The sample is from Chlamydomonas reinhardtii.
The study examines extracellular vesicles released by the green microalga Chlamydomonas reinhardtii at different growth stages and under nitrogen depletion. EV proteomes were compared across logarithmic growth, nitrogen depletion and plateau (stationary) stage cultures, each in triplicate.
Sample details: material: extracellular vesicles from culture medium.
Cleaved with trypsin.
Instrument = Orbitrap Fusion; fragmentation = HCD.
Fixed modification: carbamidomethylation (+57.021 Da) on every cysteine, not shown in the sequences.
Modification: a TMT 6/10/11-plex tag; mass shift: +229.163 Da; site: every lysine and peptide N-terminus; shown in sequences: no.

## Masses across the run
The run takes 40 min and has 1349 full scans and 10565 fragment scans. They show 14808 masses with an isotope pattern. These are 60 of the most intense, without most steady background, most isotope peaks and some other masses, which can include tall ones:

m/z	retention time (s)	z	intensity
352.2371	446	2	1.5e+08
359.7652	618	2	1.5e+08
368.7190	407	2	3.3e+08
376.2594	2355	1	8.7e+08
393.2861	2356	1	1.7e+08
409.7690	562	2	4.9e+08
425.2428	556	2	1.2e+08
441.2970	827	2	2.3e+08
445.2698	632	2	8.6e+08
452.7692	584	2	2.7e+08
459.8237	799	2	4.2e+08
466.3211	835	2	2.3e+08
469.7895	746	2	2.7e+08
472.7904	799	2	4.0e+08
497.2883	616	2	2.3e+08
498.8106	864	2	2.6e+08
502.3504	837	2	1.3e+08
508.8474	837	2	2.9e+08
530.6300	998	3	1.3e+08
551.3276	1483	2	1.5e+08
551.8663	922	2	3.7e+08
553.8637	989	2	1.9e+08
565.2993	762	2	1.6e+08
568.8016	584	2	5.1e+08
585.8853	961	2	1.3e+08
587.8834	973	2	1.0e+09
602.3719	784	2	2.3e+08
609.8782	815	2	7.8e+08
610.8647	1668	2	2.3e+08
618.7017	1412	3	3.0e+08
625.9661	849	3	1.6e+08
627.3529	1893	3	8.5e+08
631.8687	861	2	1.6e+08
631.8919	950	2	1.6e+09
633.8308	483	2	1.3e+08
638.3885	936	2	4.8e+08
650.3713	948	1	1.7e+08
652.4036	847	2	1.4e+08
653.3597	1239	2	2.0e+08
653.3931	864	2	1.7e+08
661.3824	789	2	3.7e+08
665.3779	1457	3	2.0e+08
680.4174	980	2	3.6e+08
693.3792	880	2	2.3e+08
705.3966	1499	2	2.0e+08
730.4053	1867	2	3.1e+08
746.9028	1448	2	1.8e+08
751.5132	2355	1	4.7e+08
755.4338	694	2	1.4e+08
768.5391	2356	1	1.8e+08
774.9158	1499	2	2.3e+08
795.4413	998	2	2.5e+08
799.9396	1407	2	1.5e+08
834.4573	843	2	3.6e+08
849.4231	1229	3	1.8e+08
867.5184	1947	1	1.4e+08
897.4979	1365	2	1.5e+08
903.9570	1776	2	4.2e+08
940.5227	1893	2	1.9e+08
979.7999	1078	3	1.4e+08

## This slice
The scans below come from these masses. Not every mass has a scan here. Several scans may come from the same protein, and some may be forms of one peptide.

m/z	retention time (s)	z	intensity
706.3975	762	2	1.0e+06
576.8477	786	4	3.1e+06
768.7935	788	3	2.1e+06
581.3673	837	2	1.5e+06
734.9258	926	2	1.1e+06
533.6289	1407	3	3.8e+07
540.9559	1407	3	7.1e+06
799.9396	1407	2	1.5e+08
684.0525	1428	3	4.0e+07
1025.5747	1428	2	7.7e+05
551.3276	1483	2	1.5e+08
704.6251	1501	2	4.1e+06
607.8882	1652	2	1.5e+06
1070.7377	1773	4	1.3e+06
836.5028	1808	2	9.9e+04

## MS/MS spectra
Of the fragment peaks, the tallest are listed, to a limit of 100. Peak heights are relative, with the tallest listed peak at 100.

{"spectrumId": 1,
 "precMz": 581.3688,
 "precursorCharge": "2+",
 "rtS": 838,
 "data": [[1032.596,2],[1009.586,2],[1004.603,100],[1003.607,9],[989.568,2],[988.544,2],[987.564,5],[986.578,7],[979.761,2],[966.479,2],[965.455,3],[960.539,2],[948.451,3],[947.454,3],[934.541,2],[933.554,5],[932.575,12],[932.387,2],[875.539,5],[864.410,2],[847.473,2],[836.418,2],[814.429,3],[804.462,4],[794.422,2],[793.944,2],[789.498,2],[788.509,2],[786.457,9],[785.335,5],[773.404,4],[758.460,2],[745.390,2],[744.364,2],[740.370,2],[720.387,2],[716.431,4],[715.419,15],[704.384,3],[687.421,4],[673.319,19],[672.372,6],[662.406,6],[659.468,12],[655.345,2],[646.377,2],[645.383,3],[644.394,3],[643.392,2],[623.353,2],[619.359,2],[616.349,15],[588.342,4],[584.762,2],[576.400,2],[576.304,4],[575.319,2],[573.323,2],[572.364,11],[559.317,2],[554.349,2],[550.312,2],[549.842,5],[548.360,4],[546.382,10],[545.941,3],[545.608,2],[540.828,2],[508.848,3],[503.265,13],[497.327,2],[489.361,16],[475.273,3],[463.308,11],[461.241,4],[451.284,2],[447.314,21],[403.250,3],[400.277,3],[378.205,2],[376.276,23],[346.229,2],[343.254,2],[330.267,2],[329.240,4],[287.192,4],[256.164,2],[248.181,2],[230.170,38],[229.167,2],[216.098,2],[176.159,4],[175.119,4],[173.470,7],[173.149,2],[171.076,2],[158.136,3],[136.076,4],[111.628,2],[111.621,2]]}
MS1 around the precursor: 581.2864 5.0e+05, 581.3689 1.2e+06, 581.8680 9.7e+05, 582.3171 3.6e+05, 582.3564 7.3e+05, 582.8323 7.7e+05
Best match: GSELVAK
Probability: 90%
Peaks accounted for:
mz,ion
230.170,intact tag
376.276,y1
447.314,y2
715.419,b5
616.349,b4
503.265,b3
659.468,y4
572.364,precursor-H2O^2
546.382,y3
786.457,b6
875.539,y6
287.192,b1
687.421,a5
475.273,a3
788.509,y5
758.460,a6
346.229,a2

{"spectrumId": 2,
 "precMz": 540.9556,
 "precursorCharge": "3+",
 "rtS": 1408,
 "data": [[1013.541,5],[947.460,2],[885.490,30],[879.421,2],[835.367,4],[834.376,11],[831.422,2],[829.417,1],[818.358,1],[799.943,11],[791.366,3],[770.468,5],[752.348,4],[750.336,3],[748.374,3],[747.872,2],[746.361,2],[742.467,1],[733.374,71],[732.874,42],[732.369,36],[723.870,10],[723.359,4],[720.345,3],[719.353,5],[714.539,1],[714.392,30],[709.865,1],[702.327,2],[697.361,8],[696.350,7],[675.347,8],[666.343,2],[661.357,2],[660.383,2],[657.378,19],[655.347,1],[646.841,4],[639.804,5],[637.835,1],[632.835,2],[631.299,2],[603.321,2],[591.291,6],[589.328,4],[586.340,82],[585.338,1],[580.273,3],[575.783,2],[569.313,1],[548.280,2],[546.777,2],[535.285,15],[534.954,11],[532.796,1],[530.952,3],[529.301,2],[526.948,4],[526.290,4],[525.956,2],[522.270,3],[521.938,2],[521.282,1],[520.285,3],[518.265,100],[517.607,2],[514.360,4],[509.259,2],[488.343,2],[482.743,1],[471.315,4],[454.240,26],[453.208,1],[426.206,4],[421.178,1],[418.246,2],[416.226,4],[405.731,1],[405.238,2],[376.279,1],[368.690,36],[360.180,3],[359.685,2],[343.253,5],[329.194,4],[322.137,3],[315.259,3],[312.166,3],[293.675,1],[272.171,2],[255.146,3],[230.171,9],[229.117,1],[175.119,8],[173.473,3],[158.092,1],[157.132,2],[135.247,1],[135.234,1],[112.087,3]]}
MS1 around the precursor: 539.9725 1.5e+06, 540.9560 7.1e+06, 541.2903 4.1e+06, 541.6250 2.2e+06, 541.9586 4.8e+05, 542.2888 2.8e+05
Best match: not identified

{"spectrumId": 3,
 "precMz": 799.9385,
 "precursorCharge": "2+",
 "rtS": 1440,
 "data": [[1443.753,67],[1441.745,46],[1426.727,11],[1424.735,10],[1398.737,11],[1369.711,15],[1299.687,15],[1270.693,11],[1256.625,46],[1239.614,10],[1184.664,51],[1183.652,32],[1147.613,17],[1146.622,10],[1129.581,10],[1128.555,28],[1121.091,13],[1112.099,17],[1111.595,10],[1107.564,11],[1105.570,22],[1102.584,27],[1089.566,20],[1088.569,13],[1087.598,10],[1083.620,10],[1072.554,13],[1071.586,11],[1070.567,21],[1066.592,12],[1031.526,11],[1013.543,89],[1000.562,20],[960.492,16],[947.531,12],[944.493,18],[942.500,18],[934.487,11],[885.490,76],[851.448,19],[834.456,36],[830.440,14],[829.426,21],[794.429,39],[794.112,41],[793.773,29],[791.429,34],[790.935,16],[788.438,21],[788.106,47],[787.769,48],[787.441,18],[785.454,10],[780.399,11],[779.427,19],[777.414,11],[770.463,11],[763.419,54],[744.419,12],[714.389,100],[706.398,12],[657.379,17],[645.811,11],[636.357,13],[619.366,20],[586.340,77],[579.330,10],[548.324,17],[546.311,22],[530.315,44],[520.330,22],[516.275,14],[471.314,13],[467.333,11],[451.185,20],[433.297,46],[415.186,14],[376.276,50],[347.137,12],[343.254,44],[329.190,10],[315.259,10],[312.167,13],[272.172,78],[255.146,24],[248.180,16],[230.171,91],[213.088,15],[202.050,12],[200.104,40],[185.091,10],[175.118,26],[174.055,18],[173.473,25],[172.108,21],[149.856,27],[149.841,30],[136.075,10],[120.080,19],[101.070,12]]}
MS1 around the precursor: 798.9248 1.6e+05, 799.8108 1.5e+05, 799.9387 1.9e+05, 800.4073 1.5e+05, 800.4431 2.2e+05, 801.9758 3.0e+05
Best match: LQDALDQGLSGPR
Probability: 99%
Peaks accounted for:
mz,ion
714.389,y7
230.171,intact tag
1013.543,b7
272.172,y2
586.340,b3
885.490,b6
1256.625,y12
343.254,b1
791.429,precursor-NH3^2
1183.652,b9
1128.555,y11
175.118,y1
255.146,y2-NH3
1070.567,b8
829.426,y8
942.500,y9
657.379,b4
790.935,precursor-H2O^2
471.314,b2
312.167,y3-NH3
101.070,Q immonium
1270.693,b10
770.463,b5
315.259,a1
1239.614,y12-NH3
1424.735,b12
329.190,y3

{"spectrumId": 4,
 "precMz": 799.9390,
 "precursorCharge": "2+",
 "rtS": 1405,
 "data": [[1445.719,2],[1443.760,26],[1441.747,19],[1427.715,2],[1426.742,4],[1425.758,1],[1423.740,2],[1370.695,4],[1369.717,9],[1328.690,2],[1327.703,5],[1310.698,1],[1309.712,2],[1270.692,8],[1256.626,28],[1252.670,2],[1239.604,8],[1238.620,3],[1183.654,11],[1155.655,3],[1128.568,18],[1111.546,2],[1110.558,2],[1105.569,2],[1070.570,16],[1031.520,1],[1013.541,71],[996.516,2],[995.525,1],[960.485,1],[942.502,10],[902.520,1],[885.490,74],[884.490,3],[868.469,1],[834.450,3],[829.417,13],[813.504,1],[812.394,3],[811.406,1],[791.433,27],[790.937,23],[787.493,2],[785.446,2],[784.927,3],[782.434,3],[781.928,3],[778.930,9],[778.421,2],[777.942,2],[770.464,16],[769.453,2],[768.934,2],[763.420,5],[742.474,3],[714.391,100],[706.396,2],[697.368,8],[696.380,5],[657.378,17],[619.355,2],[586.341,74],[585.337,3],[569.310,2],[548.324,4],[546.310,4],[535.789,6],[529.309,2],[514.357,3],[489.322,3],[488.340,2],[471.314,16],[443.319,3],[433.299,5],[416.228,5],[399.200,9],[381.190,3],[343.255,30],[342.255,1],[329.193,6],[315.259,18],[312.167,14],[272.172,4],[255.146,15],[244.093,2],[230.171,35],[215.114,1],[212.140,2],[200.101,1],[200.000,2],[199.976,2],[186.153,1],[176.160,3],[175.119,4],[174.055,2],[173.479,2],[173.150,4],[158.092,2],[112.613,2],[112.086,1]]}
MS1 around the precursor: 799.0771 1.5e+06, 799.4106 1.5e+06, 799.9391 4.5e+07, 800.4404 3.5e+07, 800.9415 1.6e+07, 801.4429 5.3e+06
The same precursor as scan 3. Recurring here: scan 3's y1, y2, y3, y7, y8, y9, y11 and y12.
Best match: LQDALDQGLSGPR
Probability: 99%
Peaks accounted for:
mz,ion
714.391,y7
885.490,b6
586.341,b3
1013.541,b7
230.171,intact tag
343.255,b1
1256.626,y12
791.433,precursor-NH3^2
790.937,precursor-H2O^2
1128.568,y11
315.259,a1
657.378,b4
770.464,b5
1070.570,b8
471.314,b2
255.146,y2-NH3
312.167,y3-NH3
829.417,y8
1183.654,b9
942.502,y9
399.200,y4-NH3
697.368,y7-NH3
1239.604,y12-NH3
1270.692,b10
329.193,y3
1327.703,b11
696.380,y7-H2O
416.228,y4
272.172,y2
175.119,y1
1238.620,y12-H2O
1155.655,a9
812.394,y8-NH3
443.319,a2
1252.670,b10-H2O
1111.546,y11-NH3
529.309,y5
569.310,b3-NH3
996.516,b7-NH3
158.092,y1-NH3
244.093,internal QD
1110.558,y11-H2O
811.406,y8-H2O
112.086,R-NH3 immonium
868.469,b6-NH3

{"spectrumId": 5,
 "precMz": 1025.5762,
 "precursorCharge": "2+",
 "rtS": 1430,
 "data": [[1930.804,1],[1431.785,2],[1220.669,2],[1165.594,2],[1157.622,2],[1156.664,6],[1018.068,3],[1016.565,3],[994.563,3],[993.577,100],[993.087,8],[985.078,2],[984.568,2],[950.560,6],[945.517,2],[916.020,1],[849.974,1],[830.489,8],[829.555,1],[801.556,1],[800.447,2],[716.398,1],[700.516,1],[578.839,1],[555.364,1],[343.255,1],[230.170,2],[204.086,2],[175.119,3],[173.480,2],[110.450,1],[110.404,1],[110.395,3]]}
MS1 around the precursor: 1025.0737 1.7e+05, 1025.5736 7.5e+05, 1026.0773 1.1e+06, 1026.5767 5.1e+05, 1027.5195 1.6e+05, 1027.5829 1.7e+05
Best match: LKEM[+15.9949]EDQFPAVIR
Probability: 90%
Peaks accounted for:
mz,ion
993.577,precursor-CH4SO^2
830.489,y7
1156.664,b6-CH4SO
1016.565,precursor-H2O^2
175.119,y1
230.170,intact tag
1220.669,b6
945.517,y8
1431.785,b8-CH4SO
829.555,b3
700.516,b2
343.255,b1
801.556,a3
555.364,y5

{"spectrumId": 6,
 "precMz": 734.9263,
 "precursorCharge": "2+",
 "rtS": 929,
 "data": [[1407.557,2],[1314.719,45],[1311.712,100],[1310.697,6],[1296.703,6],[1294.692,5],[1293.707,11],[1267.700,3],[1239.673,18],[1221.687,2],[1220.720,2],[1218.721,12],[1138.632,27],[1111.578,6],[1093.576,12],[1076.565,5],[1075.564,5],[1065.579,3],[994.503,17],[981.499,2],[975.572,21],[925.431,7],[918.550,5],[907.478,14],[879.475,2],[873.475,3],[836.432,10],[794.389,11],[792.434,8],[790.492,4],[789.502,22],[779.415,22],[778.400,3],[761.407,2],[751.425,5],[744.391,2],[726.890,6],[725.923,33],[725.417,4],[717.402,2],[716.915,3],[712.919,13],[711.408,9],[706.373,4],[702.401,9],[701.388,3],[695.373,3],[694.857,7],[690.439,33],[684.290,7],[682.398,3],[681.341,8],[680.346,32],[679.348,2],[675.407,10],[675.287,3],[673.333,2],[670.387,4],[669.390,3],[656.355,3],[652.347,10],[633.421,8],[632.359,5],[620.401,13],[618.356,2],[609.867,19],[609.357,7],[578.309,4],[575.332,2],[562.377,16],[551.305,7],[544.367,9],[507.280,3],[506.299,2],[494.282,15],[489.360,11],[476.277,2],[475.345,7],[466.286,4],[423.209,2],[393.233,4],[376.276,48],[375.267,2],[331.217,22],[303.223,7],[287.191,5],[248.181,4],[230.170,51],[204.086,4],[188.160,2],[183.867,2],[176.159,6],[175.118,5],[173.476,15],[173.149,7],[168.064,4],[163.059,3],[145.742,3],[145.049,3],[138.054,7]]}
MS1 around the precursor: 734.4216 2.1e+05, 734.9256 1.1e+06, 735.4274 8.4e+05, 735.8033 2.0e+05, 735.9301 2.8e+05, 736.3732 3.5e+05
Best match: TYGEVGASVK
Probability: 99%
Peaks accounted for:
mz,ion
230.170,intact tag
376.276,y1
690.439,y5
725.923,precursor-H2O^2
680.346,b4
1138.632,y9
789.502,y6
779.415,b5
331.217,b1
975.572,y8
994.503,b8
562.377,y3
494.282,b2
907.478,b7
1093.576,b9
652.347,a4
836.432,b6
544.367,y3-H2O
633.421,y4
303.223,a1
551.305,b3
475.345,y2
1076.565,b9-H2O isotope
918.550,y7
751.425,a5
1075.564,b9-H2O
466.286,a2
1065.579,a9
761.407,b5-H2O
476.277,b2-H2O
879.475,a7

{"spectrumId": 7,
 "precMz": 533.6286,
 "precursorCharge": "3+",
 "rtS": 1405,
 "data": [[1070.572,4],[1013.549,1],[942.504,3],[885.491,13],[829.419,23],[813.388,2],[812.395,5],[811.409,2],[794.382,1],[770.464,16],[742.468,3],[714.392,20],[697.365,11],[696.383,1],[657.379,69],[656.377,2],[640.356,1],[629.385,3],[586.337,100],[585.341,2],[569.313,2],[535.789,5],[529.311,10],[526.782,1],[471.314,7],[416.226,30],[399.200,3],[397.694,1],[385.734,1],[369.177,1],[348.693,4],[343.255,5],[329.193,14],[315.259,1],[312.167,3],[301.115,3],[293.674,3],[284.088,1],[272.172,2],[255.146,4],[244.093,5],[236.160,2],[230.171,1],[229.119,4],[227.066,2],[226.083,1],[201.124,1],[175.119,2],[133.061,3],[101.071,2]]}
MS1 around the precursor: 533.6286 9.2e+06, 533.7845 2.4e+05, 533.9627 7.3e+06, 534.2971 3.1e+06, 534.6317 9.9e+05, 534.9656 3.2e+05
Same neutral mass as scan 4, at another charge and at about the same time. Recurring here: that scan's y1, y2, y3, y4, y5, y7, y8 and y9.
Best match: LQDALDQGLSGPR
Probability: 99%
Peaks accounted for:
mz,ion
586.337,b3
657.379,b4
416.226,y4
829.419,y8
714.392,y7
770.464,b5
329.193,y3
885.491,b6
697.365,y7-NH3
529.311,y5
471.314,b2
343.255,b1
244.093,internal QD
812.395,y8-NH3
229.119,internal LD
1070.572,b8
255.146,y2-NH3
348.693,y7-H2O^2
942.504,y9
312.167,y3-NH3
399.200,y4-NH3
301.115,internal DQG
742.468,a5
629.385,a4
272.172,y2
569.313,b3-NH3
175.119,y1
101.071,Q immonium
811.409,y8-H2O
640.356,b4-NH3
1013.549,b7
696.383,y7-H2O
230.171,intact tag
315.259,a1
201.124,internal LS

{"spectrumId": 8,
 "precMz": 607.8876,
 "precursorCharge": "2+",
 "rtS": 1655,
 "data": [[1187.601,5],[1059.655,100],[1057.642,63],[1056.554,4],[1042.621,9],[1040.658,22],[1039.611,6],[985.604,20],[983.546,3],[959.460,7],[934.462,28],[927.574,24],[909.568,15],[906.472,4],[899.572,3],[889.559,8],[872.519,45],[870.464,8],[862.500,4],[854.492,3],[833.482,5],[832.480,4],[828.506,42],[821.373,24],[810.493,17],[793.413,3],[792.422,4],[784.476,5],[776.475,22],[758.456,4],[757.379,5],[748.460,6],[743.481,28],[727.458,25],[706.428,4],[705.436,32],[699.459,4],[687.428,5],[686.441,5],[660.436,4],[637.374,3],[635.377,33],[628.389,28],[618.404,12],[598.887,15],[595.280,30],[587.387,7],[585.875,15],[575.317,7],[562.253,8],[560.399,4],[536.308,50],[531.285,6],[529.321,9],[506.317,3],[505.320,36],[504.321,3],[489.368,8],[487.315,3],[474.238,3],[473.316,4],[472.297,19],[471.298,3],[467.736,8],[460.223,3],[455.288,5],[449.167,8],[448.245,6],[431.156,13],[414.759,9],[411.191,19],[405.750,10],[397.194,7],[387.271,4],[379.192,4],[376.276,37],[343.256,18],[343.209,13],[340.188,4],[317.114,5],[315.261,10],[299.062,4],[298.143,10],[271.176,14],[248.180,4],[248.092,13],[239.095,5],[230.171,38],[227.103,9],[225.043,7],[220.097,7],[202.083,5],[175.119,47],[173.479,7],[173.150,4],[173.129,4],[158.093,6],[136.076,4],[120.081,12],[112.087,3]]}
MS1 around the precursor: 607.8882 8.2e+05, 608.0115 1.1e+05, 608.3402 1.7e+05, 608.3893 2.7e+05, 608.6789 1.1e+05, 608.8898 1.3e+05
Best match: LEGVVTVLR
Probability: 99%
Peaks accounted for:
mz,ion
175.119,y1
872.519,y8
828.506,b6
230.171,intact tag
628.389,b4
743.481,y7
727.458,b5
927.574,b7
1040.658,b8
472.297,b2
343.256,b1
810.493,b6-H2O
909.568,b7-H2O
598.887,precursor-H2O^2
271.176,y2-NH3
315.261,a1
529.321,b3
587.387,y5
158.093,y1-NH3
699.459,a5
387.271,y3
471.298,y4-NH3
112.087,R-NH3 immonium

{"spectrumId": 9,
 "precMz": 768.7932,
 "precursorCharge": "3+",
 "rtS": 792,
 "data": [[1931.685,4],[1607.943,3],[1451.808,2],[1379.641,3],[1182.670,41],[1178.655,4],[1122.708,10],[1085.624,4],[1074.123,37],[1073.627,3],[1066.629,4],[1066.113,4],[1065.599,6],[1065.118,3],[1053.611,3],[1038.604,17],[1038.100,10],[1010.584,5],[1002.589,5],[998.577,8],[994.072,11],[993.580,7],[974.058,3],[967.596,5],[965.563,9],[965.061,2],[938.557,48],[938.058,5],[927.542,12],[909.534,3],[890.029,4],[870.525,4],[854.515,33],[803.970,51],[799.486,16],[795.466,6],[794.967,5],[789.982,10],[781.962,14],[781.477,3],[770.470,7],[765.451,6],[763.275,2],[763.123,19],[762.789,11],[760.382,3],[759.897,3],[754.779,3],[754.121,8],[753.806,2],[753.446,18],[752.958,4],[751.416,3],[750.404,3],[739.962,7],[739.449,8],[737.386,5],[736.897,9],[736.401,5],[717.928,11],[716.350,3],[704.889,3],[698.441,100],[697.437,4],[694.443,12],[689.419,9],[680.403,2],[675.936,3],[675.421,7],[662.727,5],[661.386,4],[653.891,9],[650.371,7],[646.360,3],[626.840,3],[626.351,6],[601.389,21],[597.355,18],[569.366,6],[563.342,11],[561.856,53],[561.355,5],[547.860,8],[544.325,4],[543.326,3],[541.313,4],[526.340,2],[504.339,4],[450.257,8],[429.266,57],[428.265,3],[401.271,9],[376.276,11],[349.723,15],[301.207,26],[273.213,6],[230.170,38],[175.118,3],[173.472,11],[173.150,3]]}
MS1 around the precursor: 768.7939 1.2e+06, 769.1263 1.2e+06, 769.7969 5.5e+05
Best match: AQPAPAKPSAGATPPQK
Probability: 99%
Peaks accounted for:
mz,ion
698.441,y4
429.266,b2
561.856,b7^2
803.970,b13^2
938.557,y15^2
1182.670,y10
230.170,intact tag
854.515,y13^2
301.207,b1
601.389,y3
763.123,precursor-NH3^3
753.446,b12^2
597.355,b4
799.486,y5
349.723,y4^2
927.542,y7
694.443,internal PAPAK
762.789,precursor-H2O^3
376.276,y1
994.072,y16-NH3^2
717.928,b11^2
1122.708,b7
653.891,b9^2
401.271,a2
689.419,b10^2
998.577,y8
770.470,y11^2
993.580,y16-H2O^2
273.213,a1
795.466,b13-NH3^2
765.451,b6
1002.589,y16^2
794.967,b13-H2O^2
504.339,y2
1085.624,y9
890.029,y14^2
870.525,y6
781.477,y5-H2O
909.534,y7-H2O
965.061,b16^2
680.403,b10-H2O^2

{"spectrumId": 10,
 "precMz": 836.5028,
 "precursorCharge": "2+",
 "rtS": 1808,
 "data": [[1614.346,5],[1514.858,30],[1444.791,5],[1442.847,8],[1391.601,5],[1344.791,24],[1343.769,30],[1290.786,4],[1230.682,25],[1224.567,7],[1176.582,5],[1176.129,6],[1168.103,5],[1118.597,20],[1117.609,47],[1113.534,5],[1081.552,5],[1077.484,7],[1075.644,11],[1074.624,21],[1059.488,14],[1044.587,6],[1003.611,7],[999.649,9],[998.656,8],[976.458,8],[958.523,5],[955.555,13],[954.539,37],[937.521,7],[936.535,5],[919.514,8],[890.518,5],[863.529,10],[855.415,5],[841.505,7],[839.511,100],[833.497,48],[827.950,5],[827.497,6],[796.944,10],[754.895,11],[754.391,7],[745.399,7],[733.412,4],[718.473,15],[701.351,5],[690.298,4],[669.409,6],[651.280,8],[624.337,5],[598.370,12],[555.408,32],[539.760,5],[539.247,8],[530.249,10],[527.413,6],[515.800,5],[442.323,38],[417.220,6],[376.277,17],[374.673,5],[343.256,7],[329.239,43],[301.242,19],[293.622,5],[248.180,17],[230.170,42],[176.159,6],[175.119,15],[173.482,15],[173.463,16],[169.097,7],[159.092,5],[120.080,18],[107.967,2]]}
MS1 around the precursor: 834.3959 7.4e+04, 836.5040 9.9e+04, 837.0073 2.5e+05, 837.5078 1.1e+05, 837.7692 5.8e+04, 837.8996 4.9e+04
Best match: VIIYN[+0.9840]GLAPAVVGR
Probability: 99%
Peaks accounted for:
mz,ion
839.511,y9
833.497,b5
1117.609,y11
329.239,b1
230.170,intact tag
442.323,b2
954.539,y10
555.408,b3
1343.769,y13
1230.682,y12
301.242,a1
175.119,y1
718.473,b4
598.370,y6
1003.611,b7
937.521,y10-NH3
169.097,internal AP
527.413,a3
827.497,precursor-H2O^2
669.409,y7
890.518,b6

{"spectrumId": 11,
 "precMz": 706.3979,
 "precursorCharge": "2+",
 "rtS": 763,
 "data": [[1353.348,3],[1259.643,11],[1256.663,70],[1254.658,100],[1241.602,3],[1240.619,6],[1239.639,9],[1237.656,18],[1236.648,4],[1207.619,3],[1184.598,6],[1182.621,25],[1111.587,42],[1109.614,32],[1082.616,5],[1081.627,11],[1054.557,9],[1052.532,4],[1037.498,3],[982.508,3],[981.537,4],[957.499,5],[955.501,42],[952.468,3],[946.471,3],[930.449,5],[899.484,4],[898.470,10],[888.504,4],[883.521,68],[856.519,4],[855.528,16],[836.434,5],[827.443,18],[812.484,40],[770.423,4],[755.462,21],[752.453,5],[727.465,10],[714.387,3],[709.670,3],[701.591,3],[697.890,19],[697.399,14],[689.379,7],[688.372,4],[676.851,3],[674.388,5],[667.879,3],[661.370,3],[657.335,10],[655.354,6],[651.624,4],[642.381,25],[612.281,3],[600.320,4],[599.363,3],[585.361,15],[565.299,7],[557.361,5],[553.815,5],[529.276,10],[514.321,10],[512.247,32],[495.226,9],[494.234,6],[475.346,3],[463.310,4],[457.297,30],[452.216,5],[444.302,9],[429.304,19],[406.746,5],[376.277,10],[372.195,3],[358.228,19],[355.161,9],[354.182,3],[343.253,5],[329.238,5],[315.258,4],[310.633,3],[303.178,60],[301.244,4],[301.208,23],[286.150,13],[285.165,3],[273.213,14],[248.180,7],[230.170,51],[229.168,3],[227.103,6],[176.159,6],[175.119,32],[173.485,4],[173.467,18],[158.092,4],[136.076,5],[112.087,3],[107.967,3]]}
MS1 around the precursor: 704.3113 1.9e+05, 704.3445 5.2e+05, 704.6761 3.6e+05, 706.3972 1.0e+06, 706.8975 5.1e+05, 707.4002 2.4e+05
Best match: AGVGAGLGAPEQR
Probability: 99%
Peaks accounted for:
mz,ion
883.521,b9
303.178,y2
230.170,intact tag
1111.587,y12
955.501,y10
812.484,b8
1109.614,b11
175.119,y1
512.247,y4-NH3
457.297,b3
642.381,b6
301.208,b1
755.462,b7
358.228,b2
697.890,precursor-NH3^2
429.304,a3
1237.656,b12
827.443,y8
855.528,a9
585.361,b5
697.399,precursor-H2O^2
273.213,a1
286.150,y2-NH3
1081.627,a11
657.335,y6
727.465,a7
898.470,y9
529.276,y4
514.321,b4
1054.557,y11
355.161,internal PEQ
227.103,internal PE
557.361,a5
600.320,y5
158.092,y1-NH3
770.423,y7
112.087,R-NH3 immonium
285.165,y2-H2O

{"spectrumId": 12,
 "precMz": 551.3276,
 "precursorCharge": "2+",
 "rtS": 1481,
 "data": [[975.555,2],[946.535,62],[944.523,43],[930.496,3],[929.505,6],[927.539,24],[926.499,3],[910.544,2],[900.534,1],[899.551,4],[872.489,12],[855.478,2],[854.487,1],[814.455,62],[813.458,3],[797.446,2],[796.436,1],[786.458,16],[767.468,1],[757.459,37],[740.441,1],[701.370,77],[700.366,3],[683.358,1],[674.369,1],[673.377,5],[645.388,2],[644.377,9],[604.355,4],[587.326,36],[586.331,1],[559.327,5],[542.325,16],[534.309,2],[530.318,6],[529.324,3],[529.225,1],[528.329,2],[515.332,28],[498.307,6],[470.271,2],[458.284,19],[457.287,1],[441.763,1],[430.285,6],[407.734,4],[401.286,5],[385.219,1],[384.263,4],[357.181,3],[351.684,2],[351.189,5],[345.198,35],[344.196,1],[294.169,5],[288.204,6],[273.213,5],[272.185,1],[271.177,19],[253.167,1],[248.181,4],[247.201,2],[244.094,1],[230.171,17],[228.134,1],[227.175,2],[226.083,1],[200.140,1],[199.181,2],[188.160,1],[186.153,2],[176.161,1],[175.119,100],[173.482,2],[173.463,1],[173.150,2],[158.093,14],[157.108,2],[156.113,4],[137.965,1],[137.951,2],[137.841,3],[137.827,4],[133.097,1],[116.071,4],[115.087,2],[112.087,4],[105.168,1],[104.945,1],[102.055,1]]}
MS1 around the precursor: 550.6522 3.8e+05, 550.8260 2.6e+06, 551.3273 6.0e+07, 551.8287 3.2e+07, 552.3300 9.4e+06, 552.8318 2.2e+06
Best match: DIENLLR
Probability: 99%
Peaks accounted for:
mz,ion
175.119,y1
701.370,b4
814.455,b5
757.459,y6
587.326,b3
345.198,b1
515.332,y4
927.539,b6
271.177,y2-NH3
458.284,b2
230.171,intact tag
786.458,a5
542.325,precursor-H2O^2
158.093,y1-NH3
644.377,y5
288.204,y2
498.307,y4-NH3
430.285,a2
673.377,a4
401.286,y3
559.327,a3
384.263,y3-NH3
112.087,R-NH3 immonium
357.181,internal IEN
157.108,y1-H2O
199.181,internal LL-CO
227.175,internal LL
244.094,internal EN
228.134,internal NL
796.436,b5-H2O
683.358,b4-H2O
226.083,internal EN-H2O
200.140,internal NL-CO
102.055,E immonium

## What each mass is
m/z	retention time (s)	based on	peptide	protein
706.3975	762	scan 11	AGVGAGLGAPEQR	U3 small nucleolar RNA-associated protein 15 C-terminal domain-containing protein (A0A2K3DYQ4)
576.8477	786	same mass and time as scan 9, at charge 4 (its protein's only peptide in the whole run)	AQPAPAKPSAGATPPQK	Uncharacterized protein (A8HXJ7) (rests on one peptide)
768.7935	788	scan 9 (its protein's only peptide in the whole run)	AQPAPAKPSAGATPPQK	Uncharacterized protein (A8HXJ7) (rests on one peptide)
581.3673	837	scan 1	GSELVAK	SM/Sec1-family protein (A0A2K3DK28)
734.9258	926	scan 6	TYGEVGASVK	SM/Sec1-family protein (A0A2K3DK28)
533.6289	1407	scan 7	LQDALDQGLSGPR	Ion transport domain-containing protein (A0A2K3DA34)
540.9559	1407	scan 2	unassigned	-
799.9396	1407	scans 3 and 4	LQDALDQGLSGPR	Ion transport domain-containing protein (A0A2K3DA34)
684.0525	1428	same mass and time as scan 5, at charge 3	LKEM[+15.9949]EDQFPAVIR	Ion transport domain-containing protein (A0A2K3DA34)
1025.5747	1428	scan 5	LKEM[+15.9949]EDQFPAVIR	Ion transport domain-containing protein (A0A2K3DA34)
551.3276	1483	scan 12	DIENLLR	Ion transport domain-containing protein (A0A2K3DA34)
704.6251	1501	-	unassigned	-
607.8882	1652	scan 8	LEGVVTVLR	Ion transport domain-containing protein (A0A2K3DA34)
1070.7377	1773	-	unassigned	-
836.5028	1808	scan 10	VIIYN[+0.9840]GLAPAVVGR	U3 small nucleolar RNA-associated protein 15 C-terminal domain-containing protein (A0A2K3DYQ4)

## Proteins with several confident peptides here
- Scans 1 and 6: 2 peptides of SM/Sec1-family protein (CHLRE_07g333950v5, A0A2K3DK28). These scans cover residues 193-199 and 293-302 of its 626 residues.
- Scans 3, 4, 5, 7, 8 and 12: 4 peptides of Ion transport domain-containing protein (CHLRE_10g434600v5, A0A2K3DA34). These scans cover residues 1713-1725, 1773-1785 and 1801-1816 of its 1857 residues.
- Scans 10 and 11: 2 peptides of U3 small nucleolar RNA-associated protein 15 C-terminal domain-containing protein (CHLRE_03g196850v5, A0A2K3DYQ4). These scans cover residues 66-79 and 339-351 of its 524 residues.